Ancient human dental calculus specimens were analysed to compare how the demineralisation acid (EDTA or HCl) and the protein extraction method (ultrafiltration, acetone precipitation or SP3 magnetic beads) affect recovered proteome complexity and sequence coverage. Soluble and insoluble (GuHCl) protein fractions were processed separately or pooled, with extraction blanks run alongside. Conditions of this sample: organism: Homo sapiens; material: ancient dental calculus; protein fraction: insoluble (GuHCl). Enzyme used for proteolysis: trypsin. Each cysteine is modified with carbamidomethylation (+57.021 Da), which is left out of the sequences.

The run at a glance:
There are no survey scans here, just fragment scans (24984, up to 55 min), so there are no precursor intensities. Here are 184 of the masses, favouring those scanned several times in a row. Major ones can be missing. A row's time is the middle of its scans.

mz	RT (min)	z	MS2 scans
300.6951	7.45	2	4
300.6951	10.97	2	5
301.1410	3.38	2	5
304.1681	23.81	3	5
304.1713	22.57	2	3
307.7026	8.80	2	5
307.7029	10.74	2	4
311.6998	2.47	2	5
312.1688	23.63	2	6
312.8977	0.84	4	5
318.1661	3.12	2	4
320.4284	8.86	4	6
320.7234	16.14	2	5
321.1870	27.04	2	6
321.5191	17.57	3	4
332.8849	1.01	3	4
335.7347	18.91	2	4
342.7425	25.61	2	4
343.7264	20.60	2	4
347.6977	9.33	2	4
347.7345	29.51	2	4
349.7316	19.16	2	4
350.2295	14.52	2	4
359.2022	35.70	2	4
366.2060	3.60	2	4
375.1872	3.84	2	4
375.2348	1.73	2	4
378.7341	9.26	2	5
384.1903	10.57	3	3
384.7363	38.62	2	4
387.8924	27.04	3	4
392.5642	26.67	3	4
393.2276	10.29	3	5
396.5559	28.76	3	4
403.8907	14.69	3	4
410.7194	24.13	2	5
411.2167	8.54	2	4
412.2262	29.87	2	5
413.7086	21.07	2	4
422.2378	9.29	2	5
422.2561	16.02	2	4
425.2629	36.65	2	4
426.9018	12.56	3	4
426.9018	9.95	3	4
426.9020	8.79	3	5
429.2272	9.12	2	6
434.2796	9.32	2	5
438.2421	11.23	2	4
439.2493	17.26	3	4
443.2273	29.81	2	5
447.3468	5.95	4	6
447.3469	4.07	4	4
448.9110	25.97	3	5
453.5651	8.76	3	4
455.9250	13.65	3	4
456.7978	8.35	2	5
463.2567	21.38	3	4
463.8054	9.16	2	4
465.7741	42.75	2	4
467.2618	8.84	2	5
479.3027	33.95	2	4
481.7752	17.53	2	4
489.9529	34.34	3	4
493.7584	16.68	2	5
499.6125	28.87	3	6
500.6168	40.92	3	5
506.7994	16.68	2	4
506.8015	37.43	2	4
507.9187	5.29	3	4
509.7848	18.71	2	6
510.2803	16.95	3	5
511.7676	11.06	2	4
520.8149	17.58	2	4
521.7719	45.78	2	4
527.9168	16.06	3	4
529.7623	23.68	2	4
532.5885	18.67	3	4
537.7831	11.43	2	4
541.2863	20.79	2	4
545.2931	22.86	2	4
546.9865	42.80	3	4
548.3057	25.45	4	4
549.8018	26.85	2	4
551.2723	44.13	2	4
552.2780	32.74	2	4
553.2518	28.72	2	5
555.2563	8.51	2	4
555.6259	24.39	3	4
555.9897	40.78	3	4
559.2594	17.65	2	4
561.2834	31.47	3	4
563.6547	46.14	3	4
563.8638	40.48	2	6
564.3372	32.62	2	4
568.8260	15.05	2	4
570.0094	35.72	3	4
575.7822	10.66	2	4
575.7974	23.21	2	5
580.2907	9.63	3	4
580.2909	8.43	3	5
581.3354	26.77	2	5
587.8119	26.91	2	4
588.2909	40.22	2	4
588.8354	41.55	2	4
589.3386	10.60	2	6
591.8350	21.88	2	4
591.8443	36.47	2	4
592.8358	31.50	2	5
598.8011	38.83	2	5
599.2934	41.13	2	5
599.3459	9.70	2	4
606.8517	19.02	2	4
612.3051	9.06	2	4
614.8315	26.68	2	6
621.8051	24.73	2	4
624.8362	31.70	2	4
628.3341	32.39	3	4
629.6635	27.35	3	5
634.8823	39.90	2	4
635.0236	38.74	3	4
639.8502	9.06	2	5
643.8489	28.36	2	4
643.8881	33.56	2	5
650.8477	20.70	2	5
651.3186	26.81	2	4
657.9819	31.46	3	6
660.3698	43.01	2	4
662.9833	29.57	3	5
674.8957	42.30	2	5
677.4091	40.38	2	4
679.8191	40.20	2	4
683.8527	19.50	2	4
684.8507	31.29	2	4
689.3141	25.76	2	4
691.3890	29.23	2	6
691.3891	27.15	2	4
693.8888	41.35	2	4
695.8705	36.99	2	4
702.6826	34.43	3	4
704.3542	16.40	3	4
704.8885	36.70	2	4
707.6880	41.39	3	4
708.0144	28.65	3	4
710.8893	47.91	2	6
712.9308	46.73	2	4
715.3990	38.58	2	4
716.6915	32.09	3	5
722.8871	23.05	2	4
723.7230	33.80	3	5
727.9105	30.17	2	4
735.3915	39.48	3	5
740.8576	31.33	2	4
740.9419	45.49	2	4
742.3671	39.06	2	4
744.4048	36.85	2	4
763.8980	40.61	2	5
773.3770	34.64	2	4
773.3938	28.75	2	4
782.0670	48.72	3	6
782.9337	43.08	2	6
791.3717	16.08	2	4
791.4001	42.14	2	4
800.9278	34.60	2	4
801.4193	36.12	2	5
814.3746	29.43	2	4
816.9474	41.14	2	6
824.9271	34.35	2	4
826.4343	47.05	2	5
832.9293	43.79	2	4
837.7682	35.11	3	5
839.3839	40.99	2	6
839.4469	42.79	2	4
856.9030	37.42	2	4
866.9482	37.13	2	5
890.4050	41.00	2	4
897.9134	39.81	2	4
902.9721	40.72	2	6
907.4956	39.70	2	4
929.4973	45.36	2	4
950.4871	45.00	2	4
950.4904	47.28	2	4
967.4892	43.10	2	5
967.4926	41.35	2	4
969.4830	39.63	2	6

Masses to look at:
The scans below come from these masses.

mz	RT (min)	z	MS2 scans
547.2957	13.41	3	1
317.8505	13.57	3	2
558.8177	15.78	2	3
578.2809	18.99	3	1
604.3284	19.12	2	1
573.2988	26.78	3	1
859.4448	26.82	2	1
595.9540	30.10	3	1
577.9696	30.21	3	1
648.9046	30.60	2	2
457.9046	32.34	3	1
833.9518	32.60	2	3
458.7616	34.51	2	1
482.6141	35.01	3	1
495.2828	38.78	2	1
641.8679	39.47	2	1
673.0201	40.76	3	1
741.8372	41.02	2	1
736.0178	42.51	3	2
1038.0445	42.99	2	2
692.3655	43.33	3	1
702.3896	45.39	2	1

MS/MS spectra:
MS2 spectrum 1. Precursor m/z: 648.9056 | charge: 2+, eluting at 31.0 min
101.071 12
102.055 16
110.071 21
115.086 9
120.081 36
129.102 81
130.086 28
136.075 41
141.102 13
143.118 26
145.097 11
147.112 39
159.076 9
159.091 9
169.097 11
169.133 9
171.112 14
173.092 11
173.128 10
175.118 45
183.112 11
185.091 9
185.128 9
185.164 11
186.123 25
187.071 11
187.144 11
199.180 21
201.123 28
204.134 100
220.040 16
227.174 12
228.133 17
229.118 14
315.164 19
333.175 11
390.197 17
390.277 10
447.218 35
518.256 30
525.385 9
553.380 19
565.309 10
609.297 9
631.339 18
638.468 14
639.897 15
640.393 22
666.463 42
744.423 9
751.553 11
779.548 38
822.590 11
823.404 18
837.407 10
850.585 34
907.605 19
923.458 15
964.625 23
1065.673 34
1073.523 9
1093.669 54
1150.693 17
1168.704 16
Likeliest peptide: RVLAIILAGGEGK (secure)
Peak annotations: imm E 102.055; y1-H2O 129.102; y1-NH3 130.086; y1 147.112; int GE-CO 159.076; int LA 185.128; y2-H2O 186.123; int GE 187.071; int II-CO 199.180; y2 204.134; int II 227.174; y3-H2O 315.164; y3 333.175; y4 390.197; b7^2 390.277; y5 447.218; y6 518.256; a5 525.385; b5 553.380; y7 631.339; a6 638.468; precursor-H2O^2 639.897; precursor-NH3^2 640.393; b6 666.463; y8 744.423; a7 751.553; b7 779.548; a8 822.590; b8 850.585; b9 907.605; b10 964.625; a11 1065.673; b11 1093.669; b12 1150.693

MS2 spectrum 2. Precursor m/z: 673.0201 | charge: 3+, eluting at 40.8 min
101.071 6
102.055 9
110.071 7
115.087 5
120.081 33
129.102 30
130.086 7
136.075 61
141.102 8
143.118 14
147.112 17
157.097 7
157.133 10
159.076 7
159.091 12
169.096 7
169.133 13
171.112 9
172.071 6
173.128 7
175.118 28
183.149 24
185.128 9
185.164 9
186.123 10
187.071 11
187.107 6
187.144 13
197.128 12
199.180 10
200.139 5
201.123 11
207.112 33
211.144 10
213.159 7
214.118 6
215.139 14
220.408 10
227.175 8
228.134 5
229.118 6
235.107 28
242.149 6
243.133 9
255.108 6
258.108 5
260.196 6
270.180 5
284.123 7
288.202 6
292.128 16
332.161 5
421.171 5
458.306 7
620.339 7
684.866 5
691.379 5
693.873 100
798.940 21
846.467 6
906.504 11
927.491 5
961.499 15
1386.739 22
Likeliest peptide: YAGEPIPATECLK[+14.0157]DVLAR (outside chance) or YAGEPIPATECLKD[+14.0157]VLAR (outside chance) or YAGEPIPATE[+14.0157]CLKDVLAR (outside chance)
Peak annotations (top candidate): imm E 102.055; imm Y 136.075; y1 175.118; a2 207.112; b2 235.107; int AGE 258.108; int GEP 284.123; b3 292.128; b4 421.171; y4 458.306; y12-H2O^2 684.866; y12^2 693.873; y14^2 798.940; y17^2 927.491; y12 1386.739

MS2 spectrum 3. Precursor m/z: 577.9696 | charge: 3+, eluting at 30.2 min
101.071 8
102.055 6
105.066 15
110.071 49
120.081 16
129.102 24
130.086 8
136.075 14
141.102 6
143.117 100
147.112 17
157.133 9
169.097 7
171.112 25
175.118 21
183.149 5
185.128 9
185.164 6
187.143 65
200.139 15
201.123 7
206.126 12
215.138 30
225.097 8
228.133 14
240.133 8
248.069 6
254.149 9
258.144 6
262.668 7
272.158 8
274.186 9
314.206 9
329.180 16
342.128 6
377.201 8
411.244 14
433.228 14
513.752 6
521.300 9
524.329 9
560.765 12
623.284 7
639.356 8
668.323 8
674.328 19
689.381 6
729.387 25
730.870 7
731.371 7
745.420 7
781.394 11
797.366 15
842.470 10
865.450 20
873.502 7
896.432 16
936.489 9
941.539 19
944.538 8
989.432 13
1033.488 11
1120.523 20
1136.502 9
Likeliest peptide: no reliable match

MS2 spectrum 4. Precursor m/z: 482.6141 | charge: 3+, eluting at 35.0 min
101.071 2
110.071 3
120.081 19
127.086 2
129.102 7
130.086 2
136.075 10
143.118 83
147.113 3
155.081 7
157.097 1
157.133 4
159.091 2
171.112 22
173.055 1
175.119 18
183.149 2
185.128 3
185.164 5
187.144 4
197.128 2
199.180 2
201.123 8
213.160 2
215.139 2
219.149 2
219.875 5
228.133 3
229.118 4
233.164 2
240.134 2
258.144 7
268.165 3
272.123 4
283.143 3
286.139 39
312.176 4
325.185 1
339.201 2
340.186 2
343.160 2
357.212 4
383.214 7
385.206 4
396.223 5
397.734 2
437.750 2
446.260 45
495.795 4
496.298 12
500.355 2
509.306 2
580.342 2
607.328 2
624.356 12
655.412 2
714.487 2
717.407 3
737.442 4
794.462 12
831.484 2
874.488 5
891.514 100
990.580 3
Likeliest peptide: AVGDIVPGLQLAHR (secure)
Peak annotations: imm Q 101.071; imm H 110.071; int PG-CO 127.086; int VG-CO 129.102; a2 143.118; int PG 155.081; int VG 157.097; int LA-CO 157.133; b2 171.112; int GD 173.055; y1 175.119; int LA 185.128; int IV-CO 185.164; int VP 197.128; int DI-CO 201.123; int IV 213.160; b3 228.133; int DI 229.118; int PGL 268.165; int VGD 272.123; int GDI 286.139; y2 312.176; b4 343.160; y3 383.214; int VGDI 385.206; int PGLQ 396.223; y7^2 397.734; y8-NH3^2 437.750; y8^2 446.260; y9^2 495.795; y4 496.298; int PGLQL 509.306; int PGLQLA 580.342; y5-NH3 607.328; y5 624.356; y6 737.442; y7 794.462; y8-NH3 874.488; y8 891.514; y9 990.580

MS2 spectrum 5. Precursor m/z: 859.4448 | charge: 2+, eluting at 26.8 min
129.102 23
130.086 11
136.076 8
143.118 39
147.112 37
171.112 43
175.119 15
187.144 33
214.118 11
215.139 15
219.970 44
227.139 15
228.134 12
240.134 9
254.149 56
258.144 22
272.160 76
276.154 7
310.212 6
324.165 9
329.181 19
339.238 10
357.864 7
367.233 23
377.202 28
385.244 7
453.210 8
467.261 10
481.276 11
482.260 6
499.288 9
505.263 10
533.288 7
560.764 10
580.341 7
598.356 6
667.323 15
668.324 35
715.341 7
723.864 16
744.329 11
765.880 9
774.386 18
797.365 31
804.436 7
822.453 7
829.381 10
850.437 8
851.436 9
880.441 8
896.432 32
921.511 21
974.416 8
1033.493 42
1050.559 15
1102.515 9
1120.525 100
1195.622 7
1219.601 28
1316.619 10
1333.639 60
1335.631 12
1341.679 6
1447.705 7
Likeliest peptide: GITINVSHVEYQTEK (secure)
Peak annotations: y1-H2O 129.102; y1-NH3 130.086; imm Y 136.076; a2 143.118; y1 147.112; b2 171.112; int IT-CO 187.144; int NV 214.118; int IT 215.139; int IN 228.134; b3-H2O 254.149; y2-H2O 258.144; b3 272.160; y2 276.154; int VSH 324.165; int TIN 329.181; b4-H2O 367.233; y3 377.202; b4 385.244; int SHVE 453.210; b5-H2O 481.276; b5-NH3 482.260; b5 499.288; y4 505.263; y9^2 560.764; b6-H2O 580.341; b6 598.356; y11^2 667.323; y5 668.324; y12-NH3^2 715.341; y12^2 723.864; y13-NH3^2 765.880; y13^2 774.386; y6 797.365; b8-H2O 804.436; b8 822.453; precursor-H2O^2 850.437; y7 896.432; b9 921.511; y8 1033.493; b10 1050.559; y9-H2O 1102.515; y9 1120.525; b11-H2O 1195.622; y10 1219.601; y11-NH3 1316.619; y11 1333.639; b12 1341.679

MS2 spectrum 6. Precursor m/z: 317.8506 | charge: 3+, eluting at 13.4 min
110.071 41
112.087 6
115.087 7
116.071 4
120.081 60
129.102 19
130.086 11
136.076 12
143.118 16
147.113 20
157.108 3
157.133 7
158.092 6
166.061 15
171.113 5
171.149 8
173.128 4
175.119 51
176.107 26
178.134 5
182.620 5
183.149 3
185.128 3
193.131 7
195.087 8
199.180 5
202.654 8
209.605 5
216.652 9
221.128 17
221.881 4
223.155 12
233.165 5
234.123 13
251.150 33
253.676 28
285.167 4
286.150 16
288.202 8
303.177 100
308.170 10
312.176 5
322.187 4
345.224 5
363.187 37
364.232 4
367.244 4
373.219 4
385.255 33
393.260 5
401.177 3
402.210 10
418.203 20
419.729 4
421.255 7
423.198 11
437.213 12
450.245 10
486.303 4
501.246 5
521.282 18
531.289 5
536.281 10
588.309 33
Likeliest peptide: ILHGLDQR (uncertain) or ILHGLQDR (outside chance)
Peak annotations (top candidate): imm H 110.071; imm R-NH3 112.087; y1-H2O 157.108; y1-NH3 158.092; y1 175.119; b3^2 182.620; a2 199.180; y3^2 209.605; y2-H2O 285.167; y2-NH3 286.150; y2 303.177; int LHG 308.170; precursor-NH3^3 312.176; y6^2 363.187; b3 364.232; a4 393.260; y3-NH3 401.177; y3 418.203; y7^2 419.729; b4 421.255; int HGLD 423.198; y4 531.289; y5 588.309

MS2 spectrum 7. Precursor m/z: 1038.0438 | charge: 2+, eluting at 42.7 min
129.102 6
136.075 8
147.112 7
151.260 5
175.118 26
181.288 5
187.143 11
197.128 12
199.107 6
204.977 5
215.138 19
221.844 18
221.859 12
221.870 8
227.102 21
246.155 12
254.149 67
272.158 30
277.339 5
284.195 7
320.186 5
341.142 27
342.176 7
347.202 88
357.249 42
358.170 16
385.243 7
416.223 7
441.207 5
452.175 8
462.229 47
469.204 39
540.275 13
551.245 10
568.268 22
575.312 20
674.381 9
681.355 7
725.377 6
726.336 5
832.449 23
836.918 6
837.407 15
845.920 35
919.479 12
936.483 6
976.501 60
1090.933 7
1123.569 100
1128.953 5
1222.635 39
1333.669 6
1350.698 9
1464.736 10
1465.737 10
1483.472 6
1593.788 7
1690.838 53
Likeliest peptide: unidentified

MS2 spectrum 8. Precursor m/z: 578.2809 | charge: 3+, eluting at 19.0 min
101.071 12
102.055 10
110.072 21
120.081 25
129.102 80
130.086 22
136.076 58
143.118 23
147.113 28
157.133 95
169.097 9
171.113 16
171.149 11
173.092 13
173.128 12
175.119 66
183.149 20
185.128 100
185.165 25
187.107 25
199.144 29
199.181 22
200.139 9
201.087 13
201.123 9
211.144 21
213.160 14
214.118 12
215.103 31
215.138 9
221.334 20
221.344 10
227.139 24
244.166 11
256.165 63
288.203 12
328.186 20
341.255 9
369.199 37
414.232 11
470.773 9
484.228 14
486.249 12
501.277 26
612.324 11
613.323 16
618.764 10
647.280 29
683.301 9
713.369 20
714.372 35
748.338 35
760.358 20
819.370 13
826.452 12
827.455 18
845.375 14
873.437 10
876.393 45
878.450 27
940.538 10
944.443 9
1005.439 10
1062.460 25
Likeliest peptide: ALALAGSSGEGATYDGHR (secure)
Peak annotations: imm E 102.055; imm H 110.072; imm Y 136.076; a2 157.133; int AT 173.092; y1 175.119; b2 185.128; b3 256.165; y3 369.199; y4 484.228; y12^2 618.764; y6 748.338; y7 819.370; y8 876.393; y9 1005.439; y10 1062.460

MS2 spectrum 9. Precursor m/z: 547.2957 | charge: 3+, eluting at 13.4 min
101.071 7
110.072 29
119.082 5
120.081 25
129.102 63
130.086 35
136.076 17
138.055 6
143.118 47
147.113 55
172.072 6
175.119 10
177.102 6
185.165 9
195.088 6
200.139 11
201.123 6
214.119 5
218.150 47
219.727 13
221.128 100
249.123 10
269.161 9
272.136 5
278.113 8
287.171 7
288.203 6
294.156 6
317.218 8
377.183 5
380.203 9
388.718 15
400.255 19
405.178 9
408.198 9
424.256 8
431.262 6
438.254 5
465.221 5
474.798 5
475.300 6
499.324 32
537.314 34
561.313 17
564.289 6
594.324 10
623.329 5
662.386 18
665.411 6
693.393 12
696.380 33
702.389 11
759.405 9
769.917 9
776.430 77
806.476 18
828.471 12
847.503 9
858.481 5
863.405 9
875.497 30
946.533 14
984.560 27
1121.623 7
Likeliest peptide: TFGNVHGVYKPGHVK (secure)
Peak annotations: imm H 110.072; imm F 120.081; y1-H2O 129.102; y1-NH3 130.086; imm Y 136.076; y1 147.113; a2 221.128; b2 249.123; y5^2 269.161; int VHG 294.156; int GNVH 408.198; y5 537.314; y10^2 561.313; y6 665.411; y13^2 696.380; y14^2 769.917; y7 828.471; y9 984.560; y10 1121.623

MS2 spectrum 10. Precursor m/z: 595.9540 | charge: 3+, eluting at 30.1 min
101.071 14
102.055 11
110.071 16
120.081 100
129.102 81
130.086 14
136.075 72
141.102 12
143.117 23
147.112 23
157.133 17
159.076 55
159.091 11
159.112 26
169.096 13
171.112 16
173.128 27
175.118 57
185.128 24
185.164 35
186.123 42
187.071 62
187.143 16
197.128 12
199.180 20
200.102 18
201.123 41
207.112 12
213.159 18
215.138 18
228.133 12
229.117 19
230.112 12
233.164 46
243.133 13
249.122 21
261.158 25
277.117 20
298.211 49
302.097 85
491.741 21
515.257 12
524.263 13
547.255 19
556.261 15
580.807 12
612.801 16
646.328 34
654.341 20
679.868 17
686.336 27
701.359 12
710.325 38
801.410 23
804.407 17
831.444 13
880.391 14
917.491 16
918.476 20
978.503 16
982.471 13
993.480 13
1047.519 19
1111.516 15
Likeliest peptide: DADIFIESGKGPM[+15.9949]YAR (secure)
Peak annotations: imm E 102.055; imm F 120.081; imm Y 136.075; a2 159.076; y1 175.118; b2 187.071; b3 302.097; y9^2 491.741; y10-H2O^2 547.255; y11-CH4SO^2 580.807; y11^2 612.801; y6-CH4SO 646.328; y12-CH4SO^2 654.341; y12^2 686.336; y6 710.325; y8-CH4SO 831.444; y9-CH4SO 918.476; y9 982.471; y10-CH4SO 1047.519; y10 1111.516

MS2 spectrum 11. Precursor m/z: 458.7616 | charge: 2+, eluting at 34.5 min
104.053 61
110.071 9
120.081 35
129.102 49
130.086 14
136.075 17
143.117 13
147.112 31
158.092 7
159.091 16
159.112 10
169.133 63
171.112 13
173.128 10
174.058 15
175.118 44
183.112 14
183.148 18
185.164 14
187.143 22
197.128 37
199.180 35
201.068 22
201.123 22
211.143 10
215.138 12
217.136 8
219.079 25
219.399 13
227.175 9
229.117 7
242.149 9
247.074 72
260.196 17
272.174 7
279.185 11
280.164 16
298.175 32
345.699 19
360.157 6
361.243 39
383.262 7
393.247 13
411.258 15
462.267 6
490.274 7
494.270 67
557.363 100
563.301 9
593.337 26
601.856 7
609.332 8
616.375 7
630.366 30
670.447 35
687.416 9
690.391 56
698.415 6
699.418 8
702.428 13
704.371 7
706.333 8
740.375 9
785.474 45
Likeliest peptide: MDLPVTLK (probable)
Peak annotations: imm M 104.053; y1-H2O 129.102; y1-NH3 130.086; y1 147.112; a2 219.079; b2 247.074; y2 260.196; y5^2 279.185; int PVT-H2O 280.164; int PVT 298.175; b3 360.157; y3 361.243; int LPVT 411.258; y5 557.363; y6 670.447; y7 785.474

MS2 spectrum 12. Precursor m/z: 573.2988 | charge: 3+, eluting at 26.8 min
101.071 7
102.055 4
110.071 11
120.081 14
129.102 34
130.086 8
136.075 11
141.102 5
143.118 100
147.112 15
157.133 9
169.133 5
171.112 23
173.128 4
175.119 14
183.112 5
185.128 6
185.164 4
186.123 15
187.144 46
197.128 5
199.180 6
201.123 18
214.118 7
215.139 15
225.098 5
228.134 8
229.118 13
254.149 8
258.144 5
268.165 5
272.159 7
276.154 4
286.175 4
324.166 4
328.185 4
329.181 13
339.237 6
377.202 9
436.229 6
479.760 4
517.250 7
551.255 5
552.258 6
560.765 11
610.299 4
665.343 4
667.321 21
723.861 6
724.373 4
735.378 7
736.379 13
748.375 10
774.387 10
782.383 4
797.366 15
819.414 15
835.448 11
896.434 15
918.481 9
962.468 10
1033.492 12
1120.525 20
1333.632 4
The same neutral mass as scan 5, at another charge and at about the same time. Shared peaks include that scan's y7, y8, y9, y9^2, y11, y11^2, y12^2 and y13^2.
Likeliest peptide: GITINVSHVEYQTEK (secure)
Peak annotations: imm Q 101.071; imm E 102.055; imm H 110.071; y1-H2O 129.102; y1-NH3 130.086; imm Y 136.075; a2 143.118; y1 147.112; b2 171.112; int NV-CO 186.123; int IT-CO 187.144; int IT-H2O 197.128; int VE-CO 201.123; int NV 214.118; int IT 215.139; int SH 225.098; int IN 228.134; int VE 229.118; b3-H2O 254.149; y2-H2O 258.144; b3 272.159; y2 276.154; int VSH 324.166; int TIN 329.181; y3 377.202; y8^2 517.250; y9-NH3^2 552.258; y9^2 560.765; y10^2 610.299; y11^2 667.321; y12^2 723.861; y13^2 774.387; y6 797.366; y7 896.434; y8 1033.492; y9 1120.525; y11 1333.632

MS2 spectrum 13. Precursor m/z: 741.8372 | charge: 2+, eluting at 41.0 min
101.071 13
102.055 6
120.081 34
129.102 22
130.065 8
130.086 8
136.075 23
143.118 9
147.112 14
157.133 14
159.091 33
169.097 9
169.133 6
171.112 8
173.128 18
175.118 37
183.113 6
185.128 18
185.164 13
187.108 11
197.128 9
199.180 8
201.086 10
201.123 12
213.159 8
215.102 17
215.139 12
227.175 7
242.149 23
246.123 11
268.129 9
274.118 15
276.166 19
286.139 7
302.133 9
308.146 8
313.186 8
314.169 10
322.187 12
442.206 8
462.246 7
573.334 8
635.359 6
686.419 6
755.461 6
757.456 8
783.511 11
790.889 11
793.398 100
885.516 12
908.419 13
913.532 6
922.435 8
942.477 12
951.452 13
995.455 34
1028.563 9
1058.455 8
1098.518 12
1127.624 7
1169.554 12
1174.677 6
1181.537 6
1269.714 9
Likeliest peptide: VDSWSDPYATWR (secure)
Peak annotations: imm Y 136.075; imm W 159.091; y1 175.118; a2 187.108; b2 215.102; b3 302.133; y3 462.246; y6 793.398; y7 908.419; y8 995.455; y9 1181.537

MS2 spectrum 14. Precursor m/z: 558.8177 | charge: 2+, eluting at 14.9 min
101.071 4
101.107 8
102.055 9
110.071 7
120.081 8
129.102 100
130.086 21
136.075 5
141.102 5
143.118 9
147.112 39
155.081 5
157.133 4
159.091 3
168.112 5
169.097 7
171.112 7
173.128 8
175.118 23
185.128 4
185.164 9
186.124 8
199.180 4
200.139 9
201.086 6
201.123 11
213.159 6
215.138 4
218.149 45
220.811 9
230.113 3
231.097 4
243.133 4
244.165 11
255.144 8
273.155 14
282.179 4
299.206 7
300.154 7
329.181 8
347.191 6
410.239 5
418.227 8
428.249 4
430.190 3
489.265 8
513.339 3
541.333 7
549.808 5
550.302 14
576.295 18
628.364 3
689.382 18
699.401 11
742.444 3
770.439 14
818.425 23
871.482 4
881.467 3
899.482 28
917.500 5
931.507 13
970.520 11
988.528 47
Likeliest peptide: KGLELSAAQ[+0.9840]AK (secure)
Peak annotations: a1 101.107; imm E 102.055; y1-H2O 129.102; y1-NH3 130.086; int GL-CO 143.118; y1 147.112; b2-H2O 168.112; b2-NH3 169.097; int GL 171.112; b2 186.124; y2-H2O 200.139; int AQ[+0.9840] 201.086; y2-NH3 201.123; int LE-CO 215.138; y2 218.149; int SAA 230.113; int LE 243.133; b3-NH3 282.179; b3 299.206; int GLE 300.154; y3-H2O 329.181; y3 347.191; b4-H2O 410.239; y4 418.227; b4 428.249; y5 489.265; a5 513.339; b5 541.333; precursor-H2O^2 549.808; precursor-NH3^2 550.302; y6 576.295; b6 628.364; y7 689.382; b7 699.401; a8 742.444; b8 770.439; y8 818.425; a9 871.482; b9-H2O 881.467; b9 899.482; y9 931.507; b10 970.520; y10 988.528

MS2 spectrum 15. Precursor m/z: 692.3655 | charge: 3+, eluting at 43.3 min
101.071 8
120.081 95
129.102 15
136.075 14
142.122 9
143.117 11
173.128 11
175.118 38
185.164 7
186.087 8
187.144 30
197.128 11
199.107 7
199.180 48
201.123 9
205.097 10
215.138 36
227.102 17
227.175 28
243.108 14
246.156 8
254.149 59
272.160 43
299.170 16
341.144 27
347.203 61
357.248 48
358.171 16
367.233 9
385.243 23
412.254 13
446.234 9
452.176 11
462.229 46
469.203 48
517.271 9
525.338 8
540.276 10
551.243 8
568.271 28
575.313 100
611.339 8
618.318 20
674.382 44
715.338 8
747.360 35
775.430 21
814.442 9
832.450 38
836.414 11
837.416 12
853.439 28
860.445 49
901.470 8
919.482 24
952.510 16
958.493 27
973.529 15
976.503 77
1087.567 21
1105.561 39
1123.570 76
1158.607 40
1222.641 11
Likeliest peptide: unassigned

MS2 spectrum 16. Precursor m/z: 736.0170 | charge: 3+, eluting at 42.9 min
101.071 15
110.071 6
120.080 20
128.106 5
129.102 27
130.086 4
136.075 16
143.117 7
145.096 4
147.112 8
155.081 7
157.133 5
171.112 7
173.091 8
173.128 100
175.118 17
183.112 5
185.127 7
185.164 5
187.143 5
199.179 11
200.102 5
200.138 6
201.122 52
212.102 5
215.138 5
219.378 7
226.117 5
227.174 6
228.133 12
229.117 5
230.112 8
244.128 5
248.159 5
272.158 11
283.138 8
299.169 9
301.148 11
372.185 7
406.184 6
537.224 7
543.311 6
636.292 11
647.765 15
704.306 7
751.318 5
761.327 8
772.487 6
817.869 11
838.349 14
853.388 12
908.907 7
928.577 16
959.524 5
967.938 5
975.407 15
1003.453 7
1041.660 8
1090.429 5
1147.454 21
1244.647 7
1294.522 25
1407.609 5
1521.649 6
Likeliest peptide: TVATQALNIFGDHSDVMACR (secure)
Peak annotations: imm Q 101.071; imm H 110.071; imm F 120.080; int VA-CO 143.117; int AT-CO 145.096; int AT-H2O 155.081; int AL-CO 157.133; int VA 171.112; int AT 173.091; a2 173.128; y1 175.118; b2-H2O 183.112; int AL 185.127; int QA 200.102; int LN-CO 200.138; b2 201.122; int TQ-H2O 212.102; int LN 228.133; int TQ 230.112; b3 272.158; int ATQ-H2O 283.138; int ALN 299.169; int ATQ 301.148; int ATQA 372.185; y3 406.184; y4 537.224; y5 636.292; y11^2 647.765; y12^2 704.306; y6 751.318; y13^2 761.327; y14^2 817.869; y7 838.349; y15^2 853.388; y16-NH3^2 908.907; y17^2 967.938; y8 975.407; y18^2 1003.453; y9 1090.429; y10 1147.454; y11 1294.522; y12 1407.609; y13 1521.649

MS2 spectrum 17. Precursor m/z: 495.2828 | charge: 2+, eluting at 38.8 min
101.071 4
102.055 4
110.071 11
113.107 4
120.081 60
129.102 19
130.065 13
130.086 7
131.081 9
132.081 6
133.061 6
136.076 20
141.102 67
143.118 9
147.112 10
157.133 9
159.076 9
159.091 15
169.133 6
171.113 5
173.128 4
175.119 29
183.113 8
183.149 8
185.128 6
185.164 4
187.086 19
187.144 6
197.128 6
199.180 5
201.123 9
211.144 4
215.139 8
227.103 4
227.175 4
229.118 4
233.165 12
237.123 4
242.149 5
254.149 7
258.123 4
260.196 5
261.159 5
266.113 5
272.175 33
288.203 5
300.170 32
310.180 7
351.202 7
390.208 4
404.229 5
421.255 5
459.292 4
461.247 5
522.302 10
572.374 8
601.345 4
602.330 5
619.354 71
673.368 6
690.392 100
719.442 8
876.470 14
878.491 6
Likeliest peptide: LWAPTFVR (probable)
Peak annotations: imm F 120.081; imm W 159.091; y1 175.119; int WA 258.123; a2 272.175; b2 300.170; y5^2 310.180; y3-NH3 404.229; y3 421.255; y4 522.302; y5-H2O 601.345; y5-NH3 602.330; y5 619.354; y6-NH3 673.368; y6 690.392; y7 876.470

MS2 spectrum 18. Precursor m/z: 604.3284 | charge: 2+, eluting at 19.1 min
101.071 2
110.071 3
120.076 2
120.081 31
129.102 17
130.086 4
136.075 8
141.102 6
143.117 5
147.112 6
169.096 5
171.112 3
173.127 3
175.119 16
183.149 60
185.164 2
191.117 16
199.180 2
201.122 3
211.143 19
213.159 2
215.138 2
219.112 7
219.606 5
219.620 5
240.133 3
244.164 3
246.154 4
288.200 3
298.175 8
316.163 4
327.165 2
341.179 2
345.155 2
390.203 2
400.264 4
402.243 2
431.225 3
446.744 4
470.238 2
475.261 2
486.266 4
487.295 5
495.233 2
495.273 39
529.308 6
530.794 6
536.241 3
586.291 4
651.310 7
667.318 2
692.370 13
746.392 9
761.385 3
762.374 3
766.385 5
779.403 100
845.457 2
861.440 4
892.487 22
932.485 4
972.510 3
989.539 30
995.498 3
Likeliest peptide: FAPISYERPK (secure)
Peak annotations: imm F 120.081; y1-H2O 129.102; y1-NH3 130.086; imm Y 136.075; int AP-CO 141.102; y1 147.112; int AP 169.096; int IS-CO 173.127; int PI-CO 183.149; a2 191.117; int IS 201.122; int PI 211.143; b2 219.112; y2 244.164; int PIS 298.175; b3 316.163; y6^2 390.203; y3 400.264; y7^2 446.744; y8-H2O^2 486.266; y8^2 495.273; y4 529.308; y9^2 530.794; int SYER 536.241; y5 692.370; y6-H2O 761.385; y6-NH3 762.374; y6 779.403; y7 892.487; y8-NH3 972.510; y8 989.539

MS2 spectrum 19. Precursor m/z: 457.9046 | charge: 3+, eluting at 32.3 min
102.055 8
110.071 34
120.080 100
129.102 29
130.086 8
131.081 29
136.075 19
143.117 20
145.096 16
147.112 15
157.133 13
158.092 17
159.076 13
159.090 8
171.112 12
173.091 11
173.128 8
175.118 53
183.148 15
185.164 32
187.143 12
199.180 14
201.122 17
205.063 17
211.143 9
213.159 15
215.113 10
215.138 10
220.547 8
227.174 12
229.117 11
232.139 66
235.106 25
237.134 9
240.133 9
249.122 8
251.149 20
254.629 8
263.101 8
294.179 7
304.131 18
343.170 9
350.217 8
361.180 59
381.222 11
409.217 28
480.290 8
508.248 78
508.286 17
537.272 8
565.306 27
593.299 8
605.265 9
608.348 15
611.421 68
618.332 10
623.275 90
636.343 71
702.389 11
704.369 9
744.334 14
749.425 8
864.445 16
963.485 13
Likeliest peptide: SALHVGALDFEGR (secure)
Peak annotations: imm E 102.055; imm H 110.071; imm F 120.080; a2 131.081; y1-NH3 158.092; b2 159.076; y1 175.118; int LD-CO 201.122; y2-NH3 215.113; int LD 229.117; y2 232.139; int DF-CO 235.106; int HV 237.134; int LH 251.149; y4^2 254.629; int DF 263.101; y3-H2O 343.170; int LHV 350.217; y3 361.180; a4 381.222; b4 409.217; a5 480.290; y4 508.248; b5 508.286; b6 565.306; y5-H2O 605.265; a7 608.348; b7-H2O 618.332; y5 623.275; b7 636.343; b8 749.425; b9 864.445; y9 963.485

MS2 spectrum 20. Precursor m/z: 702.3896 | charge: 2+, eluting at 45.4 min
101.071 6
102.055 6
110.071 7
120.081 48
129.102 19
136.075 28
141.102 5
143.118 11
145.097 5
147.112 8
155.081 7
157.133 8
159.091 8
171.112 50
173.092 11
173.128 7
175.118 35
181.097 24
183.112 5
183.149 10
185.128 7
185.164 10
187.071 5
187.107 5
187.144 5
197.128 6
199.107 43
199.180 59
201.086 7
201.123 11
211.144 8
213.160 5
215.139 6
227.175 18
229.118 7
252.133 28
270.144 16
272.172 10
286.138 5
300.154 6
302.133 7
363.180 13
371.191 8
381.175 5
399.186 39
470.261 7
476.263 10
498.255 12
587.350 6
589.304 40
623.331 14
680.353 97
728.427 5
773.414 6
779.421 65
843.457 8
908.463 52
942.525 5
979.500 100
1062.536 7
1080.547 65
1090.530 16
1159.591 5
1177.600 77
Likeliest peptide: LLPTAEVGFLGMR (secure)
Peak annotations: imm E 102.055; imm F 120.081; int LG-CO 143.118; int TA-CO 145.097; int TA-H2O 155.081; int LG 171.112; int TA 173.092; y1 175.118; int PT-H2O 181.097; int LP-CO 183.149; int PT 199.107; a2 199.180; int AE 201.086; int EV-CO 201.123; int LP 211.144; b2 227.175; int EV 229.118; int PTA-H2O 252.133; int PTA 270.144; int EVG 286.138; int AEV 300.154; int TAE 302.133; y3 363.180; int PTAE 399.186; y4 476.263; int PTAEV 498.255; y11^2 589.304; y5 623.331; y6 680.353; y7 779.421; y8 908.463; y9 979.500; y10-H2O 1062.536; y10 1080.547; y11-H2O 1159.591; y11 1177.600

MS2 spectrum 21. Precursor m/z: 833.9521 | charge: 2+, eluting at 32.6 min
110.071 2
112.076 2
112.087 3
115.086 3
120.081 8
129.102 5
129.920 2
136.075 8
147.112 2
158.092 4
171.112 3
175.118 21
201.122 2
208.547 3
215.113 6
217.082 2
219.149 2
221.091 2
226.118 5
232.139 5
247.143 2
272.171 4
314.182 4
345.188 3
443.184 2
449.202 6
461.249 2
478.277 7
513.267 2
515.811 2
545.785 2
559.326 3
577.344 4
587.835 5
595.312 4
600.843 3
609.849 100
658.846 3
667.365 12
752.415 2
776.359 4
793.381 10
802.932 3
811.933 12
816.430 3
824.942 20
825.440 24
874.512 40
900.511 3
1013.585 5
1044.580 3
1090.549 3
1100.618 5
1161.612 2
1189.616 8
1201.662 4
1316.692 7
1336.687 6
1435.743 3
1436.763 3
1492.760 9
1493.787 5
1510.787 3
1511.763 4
Likeliest peptide: YGIDTSRPTVVFVGR (secure)
Peak annotations: imm R-NH3 112.087; imm F 120.081; imm Y 136.075; y1-NH3 158.092; int GI 171.112; y1 175.118; int TV 201.122; y2-NH3 215.113; int DT 217.082; int VF-CO 219.149; b2 221.091; y2 232.139; int VF 247.143; y3-NH3 314.182; int TSR 345.188; b4 449.202; y4-NH3 461.249; y4 478.277; y9^2 515.811; y10^2 559.326; y5 577.344; b11^2 595.312; y11-H2O^2 600.843; y11^2 609.849; y12-NH3^2 658.846; y12^2 667.365; y14^2 752.415; b7-NH3 776.359; b7 793.381; precursor-H2O^2 824.942; precursor-NH3^2 825.440; y8 874.512; y9-NH3 1013.585; b10 1090.549; y10-NH3 1100.618; b11 1189.616; y11-NH3 1201.662; y12-NH3 1316.692; b12 1336.687; b13 1435.743

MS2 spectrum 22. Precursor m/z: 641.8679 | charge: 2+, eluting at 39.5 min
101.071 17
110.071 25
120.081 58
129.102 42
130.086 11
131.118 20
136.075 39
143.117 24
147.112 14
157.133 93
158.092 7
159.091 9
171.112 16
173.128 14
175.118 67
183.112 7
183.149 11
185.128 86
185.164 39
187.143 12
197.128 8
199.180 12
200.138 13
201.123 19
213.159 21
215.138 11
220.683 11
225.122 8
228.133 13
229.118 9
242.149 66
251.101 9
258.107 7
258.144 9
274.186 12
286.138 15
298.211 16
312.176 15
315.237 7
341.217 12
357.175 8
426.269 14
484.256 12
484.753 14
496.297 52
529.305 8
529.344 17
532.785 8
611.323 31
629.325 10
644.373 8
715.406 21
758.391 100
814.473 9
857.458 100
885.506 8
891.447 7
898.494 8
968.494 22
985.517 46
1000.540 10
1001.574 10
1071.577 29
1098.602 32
Likeliest peptide: AILQVFDAIHR (secure)
Peak annotations: imm Q 101.071; imm H 110.071; imm F 120.081; a2 157.133; y1-NH3 158.092; y1 175.118; b2 185.128; int QV-CO 200.138; int QV 228.133; int LQ 242.149; b3 298.211; y2 312.176; int LQV 341.217; b4 426.269; y8-H2O^2 484.256; y8-NH3^2 484.753; y4 496.297; y5 611.323; y6 758.391; y7 857.458; y8-NH3 968.494; y8 985.517; y9 1098.602

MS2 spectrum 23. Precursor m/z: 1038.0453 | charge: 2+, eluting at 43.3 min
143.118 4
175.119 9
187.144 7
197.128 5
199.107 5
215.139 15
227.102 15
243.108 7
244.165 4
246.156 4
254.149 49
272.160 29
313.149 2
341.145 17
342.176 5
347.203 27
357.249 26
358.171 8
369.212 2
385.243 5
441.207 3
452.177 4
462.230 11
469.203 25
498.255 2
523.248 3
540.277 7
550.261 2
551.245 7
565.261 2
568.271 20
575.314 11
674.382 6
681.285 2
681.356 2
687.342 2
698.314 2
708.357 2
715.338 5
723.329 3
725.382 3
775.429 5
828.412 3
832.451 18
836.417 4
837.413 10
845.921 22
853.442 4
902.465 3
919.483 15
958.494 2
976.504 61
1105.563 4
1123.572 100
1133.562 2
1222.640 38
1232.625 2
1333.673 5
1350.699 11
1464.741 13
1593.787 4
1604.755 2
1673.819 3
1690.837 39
Likeliest peptide: not identified

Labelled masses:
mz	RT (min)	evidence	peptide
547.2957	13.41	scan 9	TFGNVHGVYKPGHVK
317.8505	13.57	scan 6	ILHGLDQR (uncertain)
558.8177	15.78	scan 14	KGLELSAAQ[+0.9840]AK
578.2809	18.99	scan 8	ALALAGSSGEGATYDGHR
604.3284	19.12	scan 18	FAPISYERPK
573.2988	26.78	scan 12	GITINVSHVEYQTEK
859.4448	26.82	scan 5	GITINVSHVEYQTEK
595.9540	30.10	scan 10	DADIFIESGKGPM[+15.9949]YAR
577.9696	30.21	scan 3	unknown
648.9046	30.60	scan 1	RVLAIILAGGEGK
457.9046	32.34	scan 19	SALHVGALDFEGR
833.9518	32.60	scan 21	YGIDTSRPTVVFVGR
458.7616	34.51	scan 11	MDLPVTLK
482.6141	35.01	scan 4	AVGDIVPGLQLAHR
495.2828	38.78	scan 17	LWAPTFVR
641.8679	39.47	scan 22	AILQVFDAIHR
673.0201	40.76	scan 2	YAGEPIPATECLK[+14.0157]DVLAR (only a guess)
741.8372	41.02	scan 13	VDSWSDPYATWR
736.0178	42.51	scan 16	TVATQALNIFGDHSDVMACR
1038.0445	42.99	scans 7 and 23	unknown
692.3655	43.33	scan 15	unknown
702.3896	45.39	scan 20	LLPTAEVGFLGMR